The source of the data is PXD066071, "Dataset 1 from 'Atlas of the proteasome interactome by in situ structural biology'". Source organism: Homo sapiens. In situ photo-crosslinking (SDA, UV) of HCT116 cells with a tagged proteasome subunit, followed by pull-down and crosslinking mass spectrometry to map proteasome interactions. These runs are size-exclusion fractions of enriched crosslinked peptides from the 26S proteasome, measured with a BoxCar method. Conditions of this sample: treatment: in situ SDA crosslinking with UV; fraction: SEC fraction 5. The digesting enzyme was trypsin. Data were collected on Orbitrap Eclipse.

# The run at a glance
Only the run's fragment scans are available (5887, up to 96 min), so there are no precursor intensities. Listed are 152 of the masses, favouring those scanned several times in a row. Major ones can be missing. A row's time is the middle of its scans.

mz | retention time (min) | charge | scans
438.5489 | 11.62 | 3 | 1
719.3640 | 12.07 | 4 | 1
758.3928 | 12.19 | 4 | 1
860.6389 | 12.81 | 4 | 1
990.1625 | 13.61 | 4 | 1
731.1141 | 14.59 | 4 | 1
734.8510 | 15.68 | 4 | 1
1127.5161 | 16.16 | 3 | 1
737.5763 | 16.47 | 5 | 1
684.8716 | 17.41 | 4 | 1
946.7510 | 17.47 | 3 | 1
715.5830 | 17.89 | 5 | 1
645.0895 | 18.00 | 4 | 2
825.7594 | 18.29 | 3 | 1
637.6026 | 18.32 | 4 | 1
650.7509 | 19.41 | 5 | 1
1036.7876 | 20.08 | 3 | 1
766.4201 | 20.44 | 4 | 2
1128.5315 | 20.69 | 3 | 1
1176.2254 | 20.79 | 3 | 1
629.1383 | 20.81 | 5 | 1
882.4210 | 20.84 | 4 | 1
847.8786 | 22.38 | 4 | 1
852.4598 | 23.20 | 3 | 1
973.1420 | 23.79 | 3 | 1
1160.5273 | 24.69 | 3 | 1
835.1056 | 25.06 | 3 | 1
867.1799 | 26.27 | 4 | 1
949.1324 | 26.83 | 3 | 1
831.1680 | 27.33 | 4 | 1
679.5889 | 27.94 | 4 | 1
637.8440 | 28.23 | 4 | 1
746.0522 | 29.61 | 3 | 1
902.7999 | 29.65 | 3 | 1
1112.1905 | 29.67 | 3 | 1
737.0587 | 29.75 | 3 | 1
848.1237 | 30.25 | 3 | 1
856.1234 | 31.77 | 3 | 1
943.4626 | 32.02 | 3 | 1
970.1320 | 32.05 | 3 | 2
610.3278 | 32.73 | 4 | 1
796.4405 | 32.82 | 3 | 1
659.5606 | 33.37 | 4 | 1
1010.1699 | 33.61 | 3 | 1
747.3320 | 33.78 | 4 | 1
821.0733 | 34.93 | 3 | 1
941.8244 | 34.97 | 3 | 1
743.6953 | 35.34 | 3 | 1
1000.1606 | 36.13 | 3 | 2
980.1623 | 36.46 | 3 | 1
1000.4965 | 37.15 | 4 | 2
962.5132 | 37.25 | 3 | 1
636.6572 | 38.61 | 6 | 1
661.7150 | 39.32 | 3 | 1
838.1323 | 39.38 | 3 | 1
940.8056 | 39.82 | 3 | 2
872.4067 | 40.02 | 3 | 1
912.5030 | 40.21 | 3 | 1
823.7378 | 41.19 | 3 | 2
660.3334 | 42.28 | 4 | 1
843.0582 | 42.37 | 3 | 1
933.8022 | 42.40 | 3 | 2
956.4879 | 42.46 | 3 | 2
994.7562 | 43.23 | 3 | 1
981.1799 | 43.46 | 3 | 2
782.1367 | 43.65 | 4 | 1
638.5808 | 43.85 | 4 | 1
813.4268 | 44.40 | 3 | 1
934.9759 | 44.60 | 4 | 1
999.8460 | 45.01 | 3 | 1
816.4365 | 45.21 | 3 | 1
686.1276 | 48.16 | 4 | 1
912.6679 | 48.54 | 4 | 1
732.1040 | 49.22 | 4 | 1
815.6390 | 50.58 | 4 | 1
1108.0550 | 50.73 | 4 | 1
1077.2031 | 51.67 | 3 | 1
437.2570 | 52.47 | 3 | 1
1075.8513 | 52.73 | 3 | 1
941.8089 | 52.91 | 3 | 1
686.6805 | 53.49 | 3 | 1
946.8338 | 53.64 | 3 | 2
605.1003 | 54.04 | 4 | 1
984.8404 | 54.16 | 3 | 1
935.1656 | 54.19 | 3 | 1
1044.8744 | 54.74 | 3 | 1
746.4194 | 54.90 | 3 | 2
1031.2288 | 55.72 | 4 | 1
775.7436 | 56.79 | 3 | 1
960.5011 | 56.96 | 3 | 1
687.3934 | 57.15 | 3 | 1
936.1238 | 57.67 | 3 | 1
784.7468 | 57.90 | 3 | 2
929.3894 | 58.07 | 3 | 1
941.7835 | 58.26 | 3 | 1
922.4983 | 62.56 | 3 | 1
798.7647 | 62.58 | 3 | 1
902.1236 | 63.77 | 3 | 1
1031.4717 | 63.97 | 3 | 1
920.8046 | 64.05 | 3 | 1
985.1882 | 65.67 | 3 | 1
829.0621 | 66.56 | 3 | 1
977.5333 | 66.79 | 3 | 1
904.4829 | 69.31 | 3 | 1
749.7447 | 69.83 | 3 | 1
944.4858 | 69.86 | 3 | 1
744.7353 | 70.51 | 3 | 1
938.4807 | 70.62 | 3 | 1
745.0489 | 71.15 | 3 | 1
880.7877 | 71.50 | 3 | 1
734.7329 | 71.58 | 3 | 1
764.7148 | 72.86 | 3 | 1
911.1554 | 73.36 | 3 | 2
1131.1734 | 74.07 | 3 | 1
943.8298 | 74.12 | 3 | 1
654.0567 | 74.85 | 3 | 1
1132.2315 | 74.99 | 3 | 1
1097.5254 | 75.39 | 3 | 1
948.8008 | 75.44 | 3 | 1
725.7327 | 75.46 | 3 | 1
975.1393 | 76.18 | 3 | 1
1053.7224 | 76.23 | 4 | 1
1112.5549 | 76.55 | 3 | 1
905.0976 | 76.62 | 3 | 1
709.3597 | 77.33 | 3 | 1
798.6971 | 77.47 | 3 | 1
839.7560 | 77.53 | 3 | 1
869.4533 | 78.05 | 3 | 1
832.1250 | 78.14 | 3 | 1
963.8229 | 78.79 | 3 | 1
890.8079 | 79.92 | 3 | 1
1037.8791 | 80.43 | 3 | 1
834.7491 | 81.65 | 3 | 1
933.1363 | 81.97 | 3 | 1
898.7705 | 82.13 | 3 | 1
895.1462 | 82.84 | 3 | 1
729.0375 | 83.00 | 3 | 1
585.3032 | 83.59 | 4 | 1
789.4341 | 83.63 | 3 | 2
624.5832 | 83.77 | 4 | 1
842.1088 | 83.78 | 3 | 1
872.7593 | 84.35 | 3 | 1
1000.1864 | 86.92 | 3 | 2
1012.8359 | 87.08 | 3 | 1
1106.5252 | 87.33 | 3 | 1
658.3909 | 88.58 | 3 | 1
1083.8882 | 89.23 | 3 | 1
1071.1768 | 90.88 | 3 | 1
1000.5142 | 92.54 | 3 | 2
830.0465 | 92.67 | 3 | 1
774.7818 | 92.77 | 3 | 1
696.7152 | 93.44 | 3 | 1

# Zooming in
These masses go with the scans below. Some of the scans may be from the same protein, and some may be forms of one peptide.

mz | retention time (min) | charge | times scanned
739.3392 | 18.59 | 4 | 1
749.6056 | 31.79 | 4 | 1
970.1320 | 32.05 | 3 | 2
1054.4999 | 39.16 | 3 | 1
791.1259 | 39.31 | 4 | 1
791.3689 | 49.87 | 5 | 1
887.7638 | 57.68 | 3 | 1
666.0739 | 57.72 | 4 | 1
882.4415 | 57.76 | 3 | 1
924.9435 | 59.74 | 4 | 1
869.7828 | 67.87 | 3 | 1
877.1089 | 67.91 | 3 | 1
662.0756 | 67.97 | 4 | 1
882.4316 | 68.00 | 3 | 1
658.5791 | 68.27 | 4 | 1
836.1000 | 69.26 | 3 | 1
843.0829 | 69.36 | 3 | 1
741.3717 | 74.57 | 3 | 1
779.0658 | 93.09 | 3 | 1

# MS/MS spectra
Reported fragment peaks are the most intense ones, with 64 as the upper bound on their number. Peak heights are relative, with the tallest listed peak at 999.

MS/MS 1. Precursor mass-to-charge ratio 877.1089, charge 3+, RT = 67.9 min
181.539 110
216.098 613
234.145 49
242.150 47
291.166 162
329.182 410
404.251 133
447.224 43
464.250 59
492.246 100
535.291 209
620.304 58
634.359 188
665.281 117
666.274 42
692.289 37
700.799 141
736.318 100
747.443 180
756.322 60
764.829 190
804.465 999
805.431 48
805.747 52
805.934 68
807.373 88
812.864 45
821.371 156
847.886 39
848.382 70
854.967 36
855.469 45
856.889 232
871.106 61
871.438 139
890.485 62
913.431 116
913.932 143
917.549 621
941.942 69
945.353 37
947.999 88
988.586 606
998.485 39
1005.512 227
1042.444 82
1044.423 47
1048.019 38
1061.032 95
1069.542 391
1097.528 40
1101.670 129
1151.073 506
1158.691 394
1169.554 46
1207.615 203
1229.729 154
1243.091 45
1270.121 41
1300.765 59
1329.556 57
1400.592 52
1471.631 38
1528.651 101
ID: unknown

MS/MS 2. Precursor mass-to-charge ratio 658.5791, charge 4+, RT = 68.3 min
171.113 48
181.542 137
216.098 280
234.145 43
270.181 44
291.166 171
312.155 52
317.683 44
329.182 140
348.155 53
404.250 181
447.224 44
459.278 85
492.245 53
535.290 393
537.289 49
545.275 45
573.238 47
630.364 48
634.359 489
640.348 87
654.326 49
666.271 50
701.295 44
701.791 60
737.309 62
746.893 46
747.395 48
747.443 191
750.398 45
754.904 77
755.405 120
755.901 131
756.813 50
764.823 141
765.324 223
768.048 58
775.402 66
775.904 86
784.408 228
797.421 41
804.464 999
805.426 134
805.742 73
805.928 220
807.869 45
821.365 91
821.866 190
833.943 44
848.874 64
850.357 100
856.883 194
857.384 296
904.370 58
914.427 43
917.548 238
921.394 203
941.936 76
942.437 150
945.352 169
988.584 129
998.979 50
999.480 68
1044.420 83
ID: TNLYQDDAVTGEAAGLALGLVMLGSK + an aluminium ion in place of three protons (+23.958 Da) (site open) (prob. 90%)
Matched peaks: y8 804.464 | y6 634.359 | y5 535.290 | b2 216.098 | y9 917.548 | b8 921.394 | y7 747.443 | y4 404.250 | y3 291.166 | b3 329.182 | y16^2 755.901 | y10 988.584 | b7 850.357 | y9^2 459.278 | b8-NH3 904.370 | b4 492.245 | b3-NH3 312.155 | p-NH3^4 654.326 | internal AV 171.113 | y16-H2O^2 M+1 747.395 | y16-H2O^2 746.893 | internal GLV 270.181 | y6^2 317.683 | y2 234.145 | y17-H2O^2 797.421

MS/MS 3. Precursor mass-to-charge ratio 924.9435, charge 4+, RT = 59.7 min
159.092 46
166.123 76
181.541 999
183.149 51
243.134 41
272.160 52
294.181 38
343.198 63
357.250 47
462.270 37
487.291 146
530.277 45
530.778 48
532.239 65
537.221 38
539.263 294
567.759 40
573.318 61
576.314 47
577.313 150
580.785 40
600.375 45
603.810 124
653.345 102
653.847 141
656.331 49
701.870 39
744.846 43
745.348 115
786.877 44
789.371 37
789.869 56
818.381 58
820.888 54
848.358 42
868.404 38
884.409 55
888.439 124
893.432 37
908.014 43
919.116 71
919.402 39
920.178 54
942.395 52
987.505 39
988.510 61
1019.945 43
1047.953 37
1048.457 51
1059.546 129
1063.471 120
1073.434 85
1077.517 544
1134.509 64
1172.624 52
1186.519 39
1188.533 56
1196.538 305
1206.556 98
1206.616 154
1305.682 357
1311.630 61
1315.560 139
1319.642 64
ID: KIGYNPDTVAFVPISGWN(+0.98)GDNMLEPSANMPWFK (prob. 70%); alternatively KIGYNPDTVAFVPISGWNGDN(+0.98)MLEPSANMPWFK (prob. 10%)
These differ only in where the modification sits.
Matched peaks, assuming the first: y9 1077.517 | b12 1305.682 | y21^2 1196.538 | y9^2 539.263 | b11 1206.616 | y4 577.313 | b12^2 M+1 653.847 | b10 1059.546 | b11^2 603.810 | b12^2 653.345 | y10 1206.556 | y11 1319.642 | b9 988.510 | internal TVA 272.160 | y18^2 M+1 1048.457 | b10^2 M+1 530.778 | b5 576.314 | W immonium 159.092 | b10^2 530.277 | internal LE 243.134 | b13^2 701.870 | y2 294.181 | y7 893.432 | y18^2 1047.953 | b4 462.270

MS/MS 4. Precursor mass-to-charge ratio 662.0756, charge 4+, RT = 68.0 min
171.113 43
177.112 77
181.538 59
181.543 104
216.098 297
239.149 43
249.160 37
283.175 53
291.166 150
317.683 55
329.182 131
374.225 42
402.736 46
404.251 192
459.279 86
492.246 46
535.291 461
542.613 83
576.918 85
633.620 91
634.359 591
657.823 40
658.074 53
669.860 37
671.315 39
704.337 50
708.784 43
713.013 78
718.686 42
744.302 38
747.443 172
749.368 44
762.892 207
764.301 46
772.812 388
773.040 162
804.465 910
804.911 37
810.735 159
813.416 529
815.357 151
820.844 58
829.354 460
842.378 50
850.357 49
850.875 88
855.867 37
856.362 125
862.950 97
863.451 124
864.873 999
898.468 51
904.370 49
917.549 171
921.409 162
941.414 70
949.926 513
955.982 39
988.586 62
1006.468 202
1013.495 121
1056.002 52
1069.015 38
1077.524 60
Relative to scan 2, this peptide measures about 13.99 Da heavier. Recurring here: scan 2's y5, y6, y6^2, y7, y8, y9, y9^2 and y10. Moved by the same mass, divided by the ion's charge: scan 2's y16^2 to 762.892.
ID: TNLYQDDAVTGEAAGLALGLVMLGSK plus a calcium ion in place of two protons (+37.947 Da), site not determined (prob. 90%)
Matched peaks: y8 804.465 | y6 634.359 | y17^2 813.416 | y5 535.291 | b2 216.098 | y16^2 762.892 | y4 404.251 | y7 747.443 | y9 917.549 | y3 291.166 | b3 329.182 | y18^2 M+1 863.451 | y21^2 1013.495 | y18^2 862.950 | y9^2 459.279 | y10 988.586 | y22^2 1077.524 | y6^2 317.683 | p-NH3^4 M+1 658.074 | y19^2 898.468 | b7 850.357 | b8-NH3 904.370 | y8^2 402.736 | b4 492.246 | internal AV 171.113 | y7^2 374.225 | p-NH3^4 657.823 | y20^2 955.982 | y22-NH3^2 1069.015

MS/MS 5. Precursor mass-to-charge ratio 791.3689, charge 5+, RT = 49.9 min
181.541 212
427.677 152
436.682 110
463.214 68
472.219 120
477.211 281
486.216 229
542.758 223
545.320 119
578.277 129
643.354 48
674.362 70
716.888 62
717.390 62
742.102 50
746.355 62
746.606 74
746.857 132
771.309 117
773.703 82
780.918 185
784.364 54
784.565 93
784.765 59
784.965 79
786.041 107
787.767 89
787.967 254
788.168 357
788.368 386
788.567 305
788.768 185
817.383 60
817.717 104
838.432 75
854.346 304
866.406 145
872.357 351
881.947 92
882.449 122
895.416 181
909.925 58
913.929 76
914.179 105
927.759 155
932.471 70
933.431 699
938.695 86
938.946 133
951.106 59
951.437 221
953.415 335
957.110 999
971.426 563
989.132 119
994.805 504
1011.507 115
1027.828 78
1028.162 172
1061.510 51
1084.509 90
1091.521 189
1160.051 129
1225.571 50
ID: N(+0.98)SVC(+57.02)HTATVIANSFMHC(+57.02)GTTSDQFLRDNLEWLAR (prob. 95%)
Matched peaks: y24^3 957.110 | y23^3 933.431 | b9 971.426 | y25^3 994.805 | p-NH3^5 M+2 788.368 | p-NH3^5 M+1 788.168 | b8 872.357 | b9-H2O 953.415 | p-NH3^5 M+3 788.567 | b8-H2O 854.346 | b9-H2O^2 477.211 | p-NH3^5 787.967 | b9^2 486.216 | b10^2 542.758 | y18^2 1091.521 | y12^2 780.918 | y22^3 895.416 | y26^3 M+1 1028.162 | b8-H2O^2 427.677 | y21^3 866.406 | b11^2 578.277 | y19^2 1160.051 | y14^2 M+1 882.449 | y4 545.320 | b7 771.309 | y17^2 1011.507 | b8^2 436.682 | y20^3 M+1 817.717 | y14^2 881.947 | b10 1084.509 | p-H2O^5 787.767 | y19^3 773.703 | y26^3 1027.828 | y13^2 838.432 | y5 674.362 | y15^2 932.471 | y11^2 M+1 717.390 | y11^2 716.888 | y20^3 817.383 | y27^3 1061.510 | y20^2 1225.571 | y10^2 643.354

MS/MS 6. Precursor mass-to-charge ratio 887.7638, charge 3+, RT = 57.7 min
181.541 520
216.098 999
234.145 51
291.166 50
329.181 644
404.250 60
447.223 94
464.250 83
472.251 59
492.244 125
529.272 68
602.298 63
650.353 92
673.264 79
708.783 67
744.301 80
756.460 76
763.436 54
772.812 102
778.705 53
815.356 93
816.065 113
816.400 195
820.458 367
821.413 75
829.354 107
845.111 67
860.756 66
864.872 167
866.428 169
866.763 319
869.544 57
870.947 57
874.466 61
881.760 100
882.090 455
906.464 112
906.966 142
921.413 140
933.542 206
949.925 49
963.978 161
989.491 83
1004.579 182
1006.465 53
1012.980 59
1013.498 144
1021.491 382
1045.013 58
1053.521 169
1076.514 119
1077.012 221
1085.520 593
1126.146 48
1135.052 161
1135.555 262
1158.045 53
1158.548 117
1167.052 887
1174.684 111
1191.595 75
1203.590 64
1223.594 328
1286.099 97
Against scan 4, this peptide measures about 16.00 Da heavier. The peaks in common include scan 4's b2, b3, b4, y3 and y4. Shifted by that mass: that scan's y6 to 650.353, y7 to 763.436, y8 to 820.458, y9 to 933.542, y10 to 1004.579.
ID: TNLYQDDAVTGEAAGLALGLVM(+15.99)LGSK, carrying a calcium ion in place of two protons (+37.947 Da) at an undetermined site (prob. 90%)
Matched peaks: b2 216.098 | y23^2 1167.052 | b3 329.181 | y22^2 1085.520 | p-NH3^3 882.090 | y21^2 1021.491 | y8 820.458 | y24^2 1223.594 | p-CH4SO^3 M+1 866.763 | y23-CH4SO^2 M+1 1135.555 | y22-NH3^2 1077.012 | y9 933.542 | y24^3 M+1 816.400 | y10 1004.579 | p-CH4SO^3 866.428 | y22-CH4SO^2 1053.521 | y20^2 963.978 | y23-CH4SO^2 1135.052 | y19^2 M+1 906.966 | b4 492.244 | y22-H2O^2 1076.514 | y23-NH3^2 1158.548 | y24^3 816.065 | y19^2 906.464 | y12 1174.684 | p-H2O^3 881.760 | y6 650.353 | y21-CH4SO^2 989.491 | a4 464.250 | y8-CH4SO 756.460 | y17^2 821.413 | y24-CH4SO^2 1191.595 | b5-H2O 602.298 | y19-CH4SO^2 874.466 | y4 404.250 | y21-NH3^2 1012.980 | y18^2 870.947 | y9-CH4SO 869.544 | y7 763.436 | y23-H2O^2 1158.045 | y2 234.145 | y3 291.166

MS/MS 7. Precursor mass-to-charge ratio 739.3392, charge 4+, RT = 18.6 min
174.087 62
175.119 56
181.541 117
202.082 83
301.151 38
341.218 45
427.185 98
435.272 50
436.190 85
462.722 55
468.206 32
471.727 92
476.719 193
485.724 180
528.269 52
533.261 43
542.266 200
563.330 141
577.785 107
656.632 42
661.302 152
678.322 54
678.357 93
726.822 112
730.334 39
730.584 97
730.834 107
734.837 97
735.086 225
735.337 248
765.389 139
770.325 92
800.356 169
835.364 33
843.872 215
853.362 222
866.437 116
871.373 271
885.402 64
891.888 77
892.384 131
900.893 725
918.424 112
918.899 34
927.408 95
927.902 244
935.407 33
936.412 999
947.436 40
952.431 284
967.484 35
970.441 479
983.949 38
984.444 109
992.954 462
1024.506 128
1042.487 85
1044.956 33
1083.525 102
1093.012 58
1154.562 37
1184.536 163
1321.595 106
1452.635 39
ID: NSVC(+57.02)HTATVIANSFMHC(+57.02)GTTSDQFLR (prob. 99%)
Matched peaks: y16^2 936.412 | y15^2 900.893 | b9 970.441 | y17^2 992.954 | b9-H2O 952.431 | b8 871.373 | p-NH3^4 M+1 735.337 | y16-NH3^2 927.902 | p-NH3^4 735.086 | b8-H2O 853.362 | y14^2 843.872 | b10^2 542.266 | b9-H2O^2 476.719 | b9^2 485.724 | y13^2 800.356 | y10 1184.536 | y11^2 661.302 | y4 563.330 | y6 765.389 | y15-NH3^2 892.384 | y9 1024.506 | y7 866.437 | y24^3 918.424 | y12^2 726.822 | y17-NH3^2 984.444 | b11^2 577.785 | y11 1321.595 | b10 1083.525 | b8-H2O^2 427.185 | p-H2O^4 734.837 | b25^3 927.408 | y5 678.357 | b7 770.325 | b8^2 436.190 | y18^2 1042.487 | b2 202.082 | y15-H2O^2 891.888 | y23^3 885.402 | a2 174.087 | y19^2 1093.012 | y1 175.119 | b13^2 678.322 | y3 435.272 | b10-H2O^2 533.261 | y25^3 947.436 | y12 1452.635 | b3 301.151 | y17-H2O^2 983.949 | b11 1154.562 | y8 967.484 | b19^2 1044.956 | y14-NH3^2 835.364

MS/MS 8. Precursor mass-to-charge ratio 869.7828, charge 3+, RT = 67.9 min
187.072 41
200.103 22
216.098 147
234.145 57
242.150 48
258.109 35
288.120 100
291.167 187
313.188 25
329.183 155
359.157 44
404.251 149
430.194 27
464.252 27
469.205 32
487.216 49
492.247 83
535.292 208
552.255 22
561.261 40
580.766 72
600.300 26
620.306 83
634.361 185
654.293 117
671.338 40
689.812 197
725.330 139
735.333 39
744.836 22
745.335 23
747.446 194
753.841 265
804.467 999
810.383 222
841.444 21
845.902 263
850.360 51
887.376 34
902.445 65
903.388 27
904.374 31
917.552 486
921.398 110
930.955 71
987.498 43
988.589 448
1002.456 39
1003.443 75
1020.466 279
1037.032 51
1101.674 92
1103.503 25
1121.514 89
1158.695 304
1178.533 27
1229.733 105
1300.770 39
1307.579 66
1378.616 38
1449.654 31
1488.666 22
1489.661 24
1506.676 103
Compared with scan 2, the neutral mass is about 23.96 Da lighter. Shared peaks include that scan's y3, y4, y5, y6, y7, y8, y9 and y10.
ID: TNLYQDDAVTGEAAGLALGLVMLGSK (prob. 99%)
Matched peaks: y8 804.467 | y9 917.552 | y10 988.589 | y12 1158.695 | b9 1020.466 | y5 535.292 | y7 747.446 | y3 291.167 | y6 634.361 | b3 329.183 | y4 404.251 | b2 216.098 | b8 921.398 | y13 1229.733 | b15 1506.676 | internal TGE 288.120 | y11 1101.674 | b10 1121.514 | b4 492.247 | b5 620.306 | b9-NH3 1003.443 | b12 1307.579 | y2 234.145 | b7 850.360 | internal AGL 242.150 | internal TGEA 359.157 | internal DA 187.072 | b6 735.333 | b9-H2O 1002.456 | y14 1300.770 | b13 1378.616 | internal GEA 258.109 | b14 1449.654 | b8-NH3 904.374 | b11 1178.533 | b8-H2O 903.388 | a4 464.252 | b10-H2O 1103.503 | internal AAGL 313.188 | b15-NH3 1489.661 | internal AAG 200.103 | b15-H2O 1488.666

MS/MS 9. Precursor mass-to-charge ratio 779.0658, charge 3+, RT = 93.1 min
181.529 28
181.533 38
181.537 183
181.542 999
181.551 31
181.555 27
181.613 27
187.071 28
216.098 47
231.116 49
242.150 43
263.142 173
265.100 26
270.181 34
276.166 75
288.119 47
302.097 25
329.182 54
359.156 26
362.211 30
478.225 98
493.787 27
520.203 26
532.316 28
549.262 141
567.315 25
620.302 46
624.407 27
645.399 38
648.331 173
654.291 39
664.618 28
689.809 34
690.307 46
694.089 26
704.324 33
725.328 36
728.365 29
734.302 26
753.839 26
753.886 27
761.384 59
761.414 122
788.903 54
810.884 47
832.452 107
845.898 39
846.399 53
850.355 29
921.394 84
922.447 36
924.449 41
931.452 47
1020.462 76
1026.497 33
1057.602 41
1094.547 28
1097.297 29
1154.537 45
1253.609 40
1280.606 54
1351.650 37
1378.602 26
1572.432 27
Relative to scan 8, this peptide measures about 272.15 Da lighter. Shared peaks include that scan's b2, b3, b5, b7, b8, b9 and b13. Moved by the same mass: that scan's y5 to 263.142 (y2 here), y6 to 362.211 (y3 here), y8 to 532.316 (y5 here), y9 to 645.399 (y6 here).
ID: TNLYQDDAVTGEAAGLALGLVML (prob. 99%)
Matched peaks: y2 263.142 | b8 921.394 | b9 1020.462 | b3 329.182 | b2 216.098 | b5 620.302 | y6 645.399 | y3 362.211 | b7 850.355 | y5 532.316 | b13 1378.602

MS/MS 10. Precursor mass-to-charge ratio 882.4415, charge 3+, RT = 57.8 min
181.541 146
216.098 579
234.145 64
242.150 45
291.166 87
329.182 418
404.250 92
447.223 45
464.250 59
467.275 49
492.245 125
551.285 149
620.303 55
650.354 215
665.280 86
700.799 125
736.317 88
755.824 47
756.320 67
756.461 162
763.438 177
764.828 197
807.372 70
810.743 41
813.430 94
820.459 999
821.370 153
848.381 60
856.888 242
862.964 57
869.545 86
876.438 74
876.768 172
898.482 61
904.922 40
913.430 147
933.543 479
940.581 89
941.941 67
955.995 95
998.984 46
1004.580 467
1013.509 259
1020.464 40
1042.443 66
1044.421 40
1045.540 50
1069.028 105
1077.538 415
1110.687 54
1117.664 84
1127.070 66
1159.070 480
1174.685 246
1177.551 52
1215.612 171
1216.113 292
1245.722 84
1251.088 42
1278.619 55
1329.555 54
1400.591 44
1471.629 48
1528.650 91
Compared with scan 6, this peptide measures about 15.97 Da lighter. Shared peaks include that scan's y3, y4, y6, y7, y8, y9, y10 and y12. Shifted by that mass, divided by the ion's charge: that scan's y17^2 to 813.430, y18^2 to 862.964, y19^2 to 898.482, y20^2 to 955.995, y21^2 to 1013.509.
ID: TNLYQDDAVTGEAAGLALGLVM(+15.99)LGSK with a sodium ion in place of a proton (+21.982 Da); the site is not settled (prob. 90%)
Matched peaks: y8 820.459 | b2 216.098 | y23^2 1159.070 | y9 933.543 | y10 1004.580 | b3 329.182 | y22^2 1077.538 | y24^2 M+1 1216.113 | y21^2 1013.509 | y12 1174.685 | y6 650.354 | y7 763.438 | p-NH3^3 876.768 | y24^2 1215.612 | y8-CH4SO 756.461 | y5 551.285 | b4 492.245 | y22-NH3^2 1069.028 | y20^2 955.995 | y17^2 813.430 | y4 404.250 | b15 1528.650 | y10-CH4SO 940.581 | y3 291.166 | y9-CH4SO 869.545 | y11 1117.664 | y13 1245.722 | p-H2O^3 876.438 | y23-CH4SO^2 1127.070 | y2 234.145 | y19^2 898.482 | a4 464.250 | y18^2 862.964 | b5 620.303 | y12-CH4SO 1110.687 | b12 1329.555 | y22-CH4SO^2 1045.540 | y9^2 467.275 | b14 1471.629 | internal AGL 242.150 | b13 1400.591 | y24^3 810.743 | b9 1020.464

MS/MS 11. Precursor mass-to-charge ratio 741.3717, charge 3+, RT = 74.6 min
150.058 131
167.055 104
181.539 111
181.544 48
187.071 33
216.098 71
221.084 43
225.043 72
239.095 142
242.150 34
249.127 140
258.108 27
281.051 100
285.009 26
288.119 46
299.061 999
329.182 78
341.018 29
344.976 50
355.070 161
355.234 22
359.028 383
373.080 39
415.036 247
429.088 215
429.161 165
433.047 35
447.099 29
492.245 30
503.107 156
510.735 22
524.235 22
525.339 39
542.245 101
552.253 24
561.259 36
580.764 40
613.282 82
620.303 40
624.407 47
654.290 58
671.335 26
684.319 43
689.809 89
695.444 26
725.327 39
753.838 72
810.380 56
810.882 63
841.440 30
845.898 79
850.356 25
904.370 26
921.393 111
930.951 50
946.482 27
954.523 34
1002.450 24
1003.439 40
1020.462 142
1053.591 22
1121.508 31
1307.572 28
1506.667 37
Against scan 9, this peptide measures about 113.08 Da lighter. Shared peaks include scan 9's b2, b3, b5, b7, b8 and b9. Moved by the same mass: that scan's y2 to 150.058 (y1 here), y3 to 249.127 (y2 here).
ID: TNLYQDDAVTGEAAGLALGLVM (prob. 99%)
Matched peaks: b9 1020.462 | y2 249.127 | y1 150.058 | b8 921.393 | b3 329.182 | b2 216.098 | b9-NH3 1003.439 | b5 620.303 | b15 1506.667 | b10 1121.508 | b4 492.245 | b12 1307.572 | b8-NH3 904.370 | b7 850.356 | b9-H2O 1002.450

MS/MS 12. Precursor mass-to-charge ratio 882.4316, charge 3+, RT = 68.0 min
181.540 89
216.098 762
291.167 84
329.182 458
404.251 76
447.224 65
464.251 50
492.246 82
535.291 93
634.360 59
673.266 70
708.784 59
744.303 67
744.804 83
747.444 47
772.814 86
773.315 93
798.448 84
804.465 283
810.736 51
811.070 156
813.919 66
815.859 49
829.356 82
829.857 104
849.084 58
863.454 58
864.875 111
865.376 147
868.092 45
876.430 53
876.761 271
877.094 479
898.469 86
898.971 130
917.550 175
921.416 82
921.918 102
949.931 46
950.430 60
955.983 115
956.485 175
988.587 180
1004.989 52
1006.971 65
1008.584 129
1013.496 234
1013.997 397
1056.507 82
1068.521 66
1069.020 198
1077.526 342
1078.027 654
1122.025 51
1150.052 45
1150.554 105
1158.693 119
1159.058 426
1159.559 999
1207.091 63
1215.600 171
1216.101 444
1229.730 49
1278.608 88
The same neutral mass as scan 4, at another charge and at about the same time. The peaks in common include scan 4's y7, y8, y9, y10, y19^2, y20^2, y21^2 and y22^2.
ID: TNLYQDDAVTGEAAGLALGLVMLGSK and a calcium ion in place of two protons (+37.947 Da), position not fixed by the fragments (prob. 90%)
Matched peaks: y23^2 M+1 1159.559 | b2 216.098 | y22^2 M+1 1078.027 | p-NH3^3 M+1 877.094 | b3 329.182 | y24^2 M+1 1216.101 | y23^2 1159.058 | y21^2 M+1 1013.997 | y22^2 1077.526 | y8 804.465 | p-NH3^3 876.761 | y21^2 1013.496 | y22-NH3^2 1069.020 | y10 988.587 | y20^2 M+1 956.485 | y9 917.550 | y24^2 1215.600 | y19^2 M+1 898.971 | y12 1158.693 | y20^2 955.983 | y23-NH3^2 1150.554 | y5 535.291 | y19^2 898.469 | y3 291.167 | b4 492.246 | y4 404.251 | y22-H2O^2 1068.521 | y24-NH3^2 1207.091 | y6 634.360 | p-H2O^3 876.430 | y21-NH3^2 1004.989 | y24^3 810.736 | a4 464.251 | y13 1229.730 | y7 747.444 | y23-H2O^2 1150.052

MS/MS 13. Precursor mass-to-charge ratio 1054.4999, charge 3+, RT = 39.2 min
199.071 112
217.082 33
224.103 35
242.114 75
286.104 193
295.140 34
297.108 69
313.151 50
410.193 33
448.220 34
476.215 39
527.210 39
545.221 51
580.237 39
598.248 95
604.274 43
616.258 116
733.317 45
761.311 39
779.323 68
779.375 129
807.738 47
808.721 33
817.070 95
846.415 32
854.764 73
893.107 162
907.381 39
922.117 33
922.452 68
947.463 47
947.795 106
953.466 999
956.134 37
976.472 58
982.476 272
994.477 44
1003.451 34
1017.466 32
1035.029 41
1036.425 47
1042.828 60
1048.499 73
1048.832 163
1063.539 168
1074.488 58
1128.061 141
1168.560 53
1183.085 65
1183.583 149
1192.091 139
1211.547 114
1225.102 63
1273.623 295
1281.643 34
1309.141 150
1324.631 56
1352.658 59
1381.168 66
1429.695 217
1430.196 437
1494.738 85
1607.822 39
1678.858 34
ID: DTSPGSAYQEGGGLYALGLIHANHGGDIIDY (prob. 99%)
Matched peaks: y28^3 953.466 | y28^2 M+1 1430.196 | y24^2 1273.623 | y29^3 982.476 | y28^2 1429.695 | b3-H2O 286.104 | y21^2 1063.539 | p-NH3^3 1048.832 | y25^2 1309.141 | y23-NH3^2 1183.583 | y22^2 1128.061 | y23^2 1192.091 | b7 616.258 | y11 1211.547 | b2-H2O 199.071 | b7-H2O 598.248 | y14 1494.738 | internal SPG 242.114 | p-H2O^3 1048.499 | y2 297.108 | b8 779.323 | y27^2 1381.168 | y23-H2O^2 1183.085 | y26^2 1352.658 | y10 1074.488 | y12 1324.631 | b6 545.221 | internal PGSA 313.151 | b10 1036.425 | internal PGSAYQ 604.274 | y20^2 1035.029 | internal PGSAY 476.215 | b8-H2O 761.311 | y15 1607.822 | b9 907.381 | b6-H2O 527.210 | internal SPG-H2O 224.103 | y9 1003.451 | y16 1678.858 | b2 217.082 | y3 410.193

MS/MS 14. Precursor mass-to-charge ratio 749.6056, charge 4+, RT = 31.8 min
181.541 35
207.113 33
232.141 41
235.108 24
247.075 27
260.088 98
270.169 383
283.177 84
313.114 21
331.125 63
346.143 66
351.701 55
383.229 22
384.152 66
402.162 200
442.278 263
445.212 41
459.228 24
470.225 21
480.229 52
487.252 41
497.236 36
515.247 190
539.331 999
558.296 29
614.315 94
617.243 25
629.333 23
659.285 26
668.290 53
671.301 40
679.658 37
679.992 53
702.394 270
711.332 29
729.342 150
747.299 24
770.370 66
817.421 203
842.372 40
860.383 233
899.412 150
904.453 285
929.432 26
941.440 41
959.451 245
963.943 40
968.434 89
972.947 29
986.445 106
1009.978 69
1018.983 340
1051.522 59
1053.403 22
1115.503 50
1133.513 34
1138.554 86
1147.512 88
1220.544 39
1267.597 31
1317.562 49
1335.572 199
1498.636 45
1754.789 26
ID: SGDAAIVDMVPGKPMC(+57.02)VESFSDYPPLGR (prob. 99%)
Matched peaks: y5 539.331 | y5^2 270.169 | y18^2 1018.983 | y8 904.453 | y6 702.394 | y4 442.278 | b10 959.451 | b9 860.383 | y7 817.421 | b5 402.162 | b6 515.247 | b8 729.342 | b3 260.088 | b7 614.315 | b22^2 1147.512 | y10 1138.554 | internal PGK 283.177 | y18-H2O^2 1009.978 | b5-H2O 384.152 | internal VDM 346.143 | b4 331.125 | y9 1051.522 | y6^2 351.701 | y18^3 M+1 679.992 | b10-H2O 941.440 | internal VDMV 445.212 | y2 232.141 | a6 487.252 | b19-H2O^2 963.943 | b9-H2O 842.372 | internal PGKPMC(+57.02) 671.301 | y18^3 679.658 | b6-H2O 497.236 | internal SF-CO 207.113 | y11 1267.597 | b8-H2O 711.332 | b19^2 972.947 | internal DM 247.075 | b18^2 929.432 | y15 1754.789 | internal PMC(+57.02)VE 617.243 | internal SF 235.108 | internal IVDM 459.228 | b4-H2O 313.114

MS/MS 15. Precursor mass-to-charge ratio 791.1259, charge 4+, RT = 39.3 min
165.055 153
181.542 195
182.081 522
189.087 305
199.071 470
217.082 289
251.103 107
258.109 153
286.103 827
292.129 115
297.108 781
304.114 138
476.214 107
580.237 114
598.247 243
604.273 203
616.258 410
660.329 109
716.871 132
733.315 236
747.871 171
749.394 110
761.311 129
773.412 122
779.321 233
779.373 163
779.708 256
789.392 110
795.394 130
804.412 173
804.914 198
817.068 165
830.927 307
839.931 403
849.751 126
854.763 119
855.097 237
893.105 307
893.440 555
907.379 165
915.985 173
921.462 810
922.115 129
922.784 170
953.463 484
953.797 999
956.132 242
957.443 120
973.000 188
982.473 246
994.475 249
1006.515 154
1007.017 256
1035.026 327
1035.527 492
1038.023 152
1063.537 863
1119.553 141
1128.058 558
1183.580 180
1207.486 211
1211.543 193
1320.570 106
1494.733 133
Same neutral mass as scan 13, in a different charge state and at about the same time. Recurring here: scan 13's y2, y11, y14, y20^2, y21^2, y22^2, y28^3 and y29^3.
ID: DTSPGSAYQEGGGLYALGLIHANHGGDIIDY (prob. 99%)
Matched peaks: y28^3 M+1 953.797 | y21^2 1063.537 | b3-H2O 286.103 | y17^2 921.462 | y2 297.108 | y22^2 1128.058 | y1 182.081 | y20^2 M+1 1035.527 | y28^3 953.463 | b2-H2O 199.071 | b7 616.258 | y16^2 839.931 | y20^2 1035.026 | y16-H2O^2 830.927 | a2 189.087 | b2 217.082 | y19^2 M+1 1007.017 | y29^3 982.473 | b7-H2O 598.247 | b8 779.321 | b13 1207.486 | internal PGSAYQ 604.273 | y15^2 M+1 804.914 | y11 1211.543 | y23-NH3^2 1183.580 | y15^2 804.412 | y14^2 747.871 | b9 907.379 | y19^2 1006.515 | internal QE 258.109 | y22-NH3^2 1119.553 | b3 304.114 | y14 1494.733 | b8-H2O 761.311 | internal YQ 292.129 | internal PGSAY 476.214 | b14 1320.570

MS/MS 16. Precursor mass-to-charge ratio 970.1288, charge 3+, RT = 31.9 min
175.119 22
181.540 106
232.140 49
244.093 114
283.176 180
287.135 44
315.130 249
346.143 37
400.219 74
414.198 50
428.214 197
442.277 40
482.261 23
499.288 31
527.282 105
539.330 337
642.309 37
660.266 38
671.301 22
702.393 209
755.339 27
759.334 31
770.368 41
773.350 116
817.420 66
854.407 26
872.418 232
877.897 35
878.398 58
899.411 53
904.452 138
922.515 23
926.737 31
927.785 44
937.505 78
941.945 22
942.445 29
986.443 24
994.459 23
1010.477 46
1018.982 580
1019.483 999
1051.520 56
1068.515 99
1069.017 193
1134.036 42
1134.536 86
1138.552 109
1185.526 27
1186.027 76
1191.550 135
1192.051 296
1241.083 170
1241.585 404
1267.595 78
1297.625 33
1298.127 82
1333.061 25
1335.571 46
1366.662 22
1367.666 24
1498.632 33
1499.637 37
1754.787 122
Against scan 14, the neutral mass is about 87.03 Da lighter. Recurring here: that scan's y6, y7, y8, y9, y10, y11, y15 and y18^2. Shifted by that mass: scan 14's b4 to 244.093 (b3 here), b5 to 315.130 (b4 here), b6 to 428.214 (b5 here), b7 to 527.282 (b6 here), b8 to 642.309 (b7 here).
ID: GDAAIVDMVPGKPMC(+57.02)VESFSDYPPLGR (prob. 99%)
Matched peaks: y18^2 M+1 1019.483 | y18^2 1018.982 | y22^2 M+1 1241.585 | y5 539.330 | y21^2 M+1 1192.051 | b4 315.130 | b9 872.418 | y6 702.393 | b5 428.214 | y19^2 M+1 1069.017 | internal PGK 283.176 | y22^2 1241.083 | y8 904.452 | y21^2 1191.550 | y15 1754.787 | b8 773.350 | b3 244.093 | y10 1138.552 | b6 527.282 | y19^2 1068.515 | y20^2 M+1 1134.536 | y23^2 M+1 1298.127 | y11 1267.595 | a5 400.219 | y7 817.420 | y15^2 M+1 878.398 | y9 1051.520 | y2 232.140 | y18-NH3^2 1010.477 | a4 287.135 | y20^2 1134.036 | y4 442.277 | b7 642.309 | internal VDM 346.143 | y15^2 877.897 | y23^2 1297.625 | a6 499.288 | y16^2 M+1 942.445 | b8-H2O 755.339 | b22^2 1185.526 | b9-H2O 854.407 | y12 M+1 1367.666 | b19-NH3^2 994.459 | y1 175.119 | internal PGKPMC(+57.02) 671.301 | y16^2 941.945 | y12 1366.662

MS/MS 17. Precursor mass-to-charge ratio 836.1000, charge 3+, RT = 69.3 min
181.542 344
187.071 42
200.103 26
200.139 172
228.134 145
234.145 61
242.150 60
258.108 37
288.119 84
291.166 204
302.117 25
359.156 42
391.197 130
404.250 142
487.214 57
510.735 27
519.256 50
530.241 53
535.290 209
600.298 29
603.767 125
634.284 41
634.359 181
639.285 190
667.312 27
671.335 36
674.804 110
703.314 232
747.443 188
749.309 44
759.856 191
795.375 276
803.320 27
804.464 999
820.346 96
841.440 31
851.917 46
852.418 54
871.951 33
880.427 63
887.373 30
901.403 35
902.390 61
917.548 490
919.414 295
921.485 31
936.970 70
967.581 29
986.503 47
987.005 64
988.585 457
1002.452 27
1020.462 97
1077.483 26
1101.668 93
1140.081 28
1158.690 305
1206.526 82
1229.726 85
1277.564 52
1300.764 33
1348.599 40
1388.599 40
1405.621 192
Against scan 8, the neutral mass is about 101.05 Da lighter. The peaks in common include scan 8's y7, y8, y9, y10, y11, y12, y13 and y14. Moved by the same mass: that scan's b3 to 228.134 (b2 here), b4 to 391.197 (b3 here), b5 to 519.256 (b4 here), b6 to 634.284 (b5 here), b7 to 749.309 (b6 here).
ID: NLYQDDAVTGEAAGLALGLVMLGSK (prob. 99%)
Matched peaks: y8 804.464 | y9 917.548 | y10 988.585 | y12 1158.690 | b8 919.414 | y5 535.290 | y3 291.166 | b14 1405.621 | y7 747.443 | y6 634.359 | a2 200.139 | b2 228.134 | y4 404.250 | b3 391.197 | b9 1020.462 | b7 820.346 | y11 1101.668 | y13 1229.726 | internal TGE 288.119 | b11 1206.526 | b8-NH3 902.390 | y2 234.145 | internal AGL 242.150 | b12 1277.564 | b4 519.256 | b6 749.309 | internal TGEA 359.156 | internal DA 187.071 | b5 634.284 | b13 1348.599 | b14-NH3 1388.599 | internal GEA 258.108 | b8-H2O 901.403 | y14 1300.764 | y23^2 1140.081 | b7-NH3 803.320 | b9-H2O 1002.452 | b10 1077.483 | internal AAG 200.103

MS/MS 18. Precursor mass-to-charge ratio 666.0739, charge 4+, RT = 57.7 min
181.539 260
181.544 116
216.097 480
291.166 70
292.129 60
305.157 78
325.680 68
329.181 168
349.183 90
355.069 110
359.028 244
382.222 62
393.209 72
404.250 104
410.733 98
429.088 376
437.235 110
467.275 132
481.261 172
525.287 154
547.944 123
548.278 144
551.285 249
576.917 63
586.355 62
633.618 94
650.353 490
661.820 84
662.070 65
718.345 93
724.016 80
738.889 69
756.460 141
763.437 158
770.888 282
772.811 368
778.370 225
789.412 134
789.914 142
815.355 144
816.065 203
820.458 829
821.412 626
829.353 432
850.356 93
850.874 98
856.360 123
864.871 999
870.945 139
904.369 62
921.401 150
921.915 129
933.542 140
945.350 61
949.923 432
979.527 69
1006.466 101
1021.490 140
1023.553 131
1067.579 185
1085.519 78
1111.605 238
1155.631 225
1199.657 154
Same neutral mass as scan 6, in a different charge state and at about the same time. Shared peaks include that scan's y6, y7, y8, y9, y17^2, y18^2, y21^2 and y22^2.
ID: TNLYQDDAVTGEAAGLALGLVM(+15.99)LGSK with a calcium ion in place of two protons (+37.947 Da) (unlocalised) (prob. 90%)
Matched peaks: y8 820.458 | y17^2 821.412 | y6 650.353 | b2 216.097 | y16^2 770.888 | y5 551.285 | b3 329.181 | y7 763.437 | b8 921.401 | y17-CH4SO^2 M+1 789.914 | y8-CH4SO 756.460 | y9 933.542 | y21^2 1021.490 | y18^2 870.945 | y17-CH4SO^2 789.412 | y9^2 467.275 | y4 404.250 | y8^2 410.733 | b7 850.356 | p-NH3^4 661.820 | y22^2 1085.519 | y3 291.166 | y16-CH4SO^2 738.889 | y6^2 325.680 | p-NH3^4 M+1 662.070 | y7^2 382.222 | y6-CH4SO 586.355 | b8-NH3 904.369

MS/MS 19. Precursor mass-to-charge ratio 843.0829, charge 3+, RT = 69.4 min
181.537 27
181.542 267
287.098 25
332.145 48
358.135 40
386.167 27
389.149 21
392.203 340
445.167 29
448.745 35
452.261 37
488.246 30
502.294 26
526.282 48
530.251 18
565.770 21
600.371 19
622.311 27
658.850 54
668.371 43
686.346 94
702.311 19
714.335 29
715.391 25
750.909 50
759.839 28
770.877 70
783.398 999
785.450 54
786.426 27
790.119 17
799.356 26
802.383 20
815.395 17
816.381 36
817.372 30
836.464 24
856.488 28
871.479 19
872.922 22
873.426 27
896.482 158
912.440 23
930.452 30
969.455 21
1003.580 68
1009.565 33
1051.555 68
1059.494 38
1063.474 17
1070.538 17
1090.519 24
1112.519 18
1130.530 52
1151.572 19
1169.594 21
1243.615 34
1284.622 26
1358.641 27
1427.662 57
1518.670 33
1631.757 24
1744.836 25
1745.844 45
ID: DGNASGTTLLEALDC(+57.02)ILPPTRPTD (prob. 99%)
Matched peaks: y7 783.398 | y7^2 392.203 | y8 896.482 | y6 686.346 | b12 1130.530 | y3 332.145 | b17 M+1 1745.844 | b4 358.135 | b11 1059.494 | internal PPTR 452.261 | y8^2 448.745 | b13 1243.615 | y9 1009.565 | b15 1518.670 | y4 488.246 | b9 817.372 | b10 930.452 | b5 445.167 | b14 1358.641 | b9-H2O 799.356 | y11 1284.622 | b17 1744.836 | b3 287.098 | b16 1631.757 | b10-H2O 912.440 | internal LDC(+57.02) 389.149 | y10 1169.594 | b12-H2O 1112.519

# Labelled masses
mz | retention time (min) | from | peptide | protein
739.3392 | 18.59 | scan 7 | NSVC(+57.02)HTATVIANSFMHC(+57.02)GTTSDQFLR | PSMD1
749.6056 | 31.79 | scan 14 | SGDAAIVDMVPGKPMC(+57.02)VESFSDYPPLGR | EEF1A1 (or a close relative)
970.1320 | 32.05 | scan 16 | GDAAIVDMVPGKPMC(+57.02)VESFSDYPPLGR | EEF1A1 (or a close relative)
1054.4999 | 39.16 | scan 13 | DTSPGSAYQEGGGLYALGLIHANHGGDIIDY | PSMD1
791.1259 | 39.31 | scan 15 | DTSPGSAYQEGGGLYALGLIHANHGGDIIDY | PSMD1
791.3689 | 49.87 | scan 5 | N(+0.98)SVC(+57.02)HTATVIANSFMHC(+57.02)GTTSDQFLRDNLEWLAR | PSMD1
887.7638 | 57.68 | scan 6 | TNLYQDDAVTGEAAGLALGLVM(+15.99)LGSK + a calcium ion in place of two protons (+37.947 Da) (site open) | PSMD1
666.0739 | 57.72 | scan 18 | TNLYQDDAVTGEAAGLALGLVM(+15.99)LGSK and a calcium ion in place of two protons (+37.947 Da), position not fixed by the fragments | PSMD1
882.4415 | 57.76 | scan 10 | TNLYQDDAVTGEAAGLALGLVM(+15.99)LGSK, carrying a sodium ion in place of a proton (+21.982 Da) at an undetermined site | PSMD1
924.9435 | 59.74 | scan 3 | KIGYNPDTVAFVPISGWN(+0.98)GDNMLEPSANMPWFK (uncertain) | EEF1A1 (or a close relative), if the peptide is right
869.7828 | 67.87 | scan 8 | TNLYQDDAVTGEAAGLALGLVMLGSK | PSMD1
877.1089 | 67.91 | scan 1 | unassigned | -
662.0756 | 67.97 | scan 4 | TNLYQDDAVTGEAAGLALGLVMLGSK with a calcium ion in place of two protons (+37.947 Da) (unlocalised) | PSMD1
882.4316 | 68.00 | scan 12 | TNLYQDDAVTGEAAGLALGLVMLGSK with a calcium ion in place of two protons (+37.947 Da); the site is not settled | PSMD1
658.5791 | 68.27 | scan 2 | TNLYQDDAVTGEAAGLALGLVMLGSK plus an aluminium ion in place of three protons (+23.958 Da), site not determined | PSMD1
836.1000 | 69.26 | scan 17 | NLYQDDAVTGEAAGLALGLVMLGSK | PSMD1
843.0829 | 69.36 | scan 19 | DGNASGTTLLEALDC(+57.02)ILPPTRPTD | EEF1A1 (or a close relative)
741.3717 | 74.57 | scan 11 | TNLYQDDAVTGEAAGLALGLVM | PSMD1
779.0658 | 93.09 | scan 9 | TNLYQDDAVTGEAAGLALGLVML | PSMD1

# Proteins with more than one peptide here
- Scans 2, 4, 5, 6, 7, 8, 9, 10, 11, 12, 13, 15, 17 and 18: 7 peptides of 26S proteasome non-ATPase regulatory subunit 1 (PSMD1, Q99460). These scans cover residues 362-395, 430-460 and 499-524 of its 953 residues.
- Scans 14, 16 and 19: 3 peptides of Elongation factor 1-alpha 1 (EEF1A1, P68104). These scans cover residues 220-243 and 396-423 of its 462 residues. Each could also come from a close relative. Scan 3 may belong here too.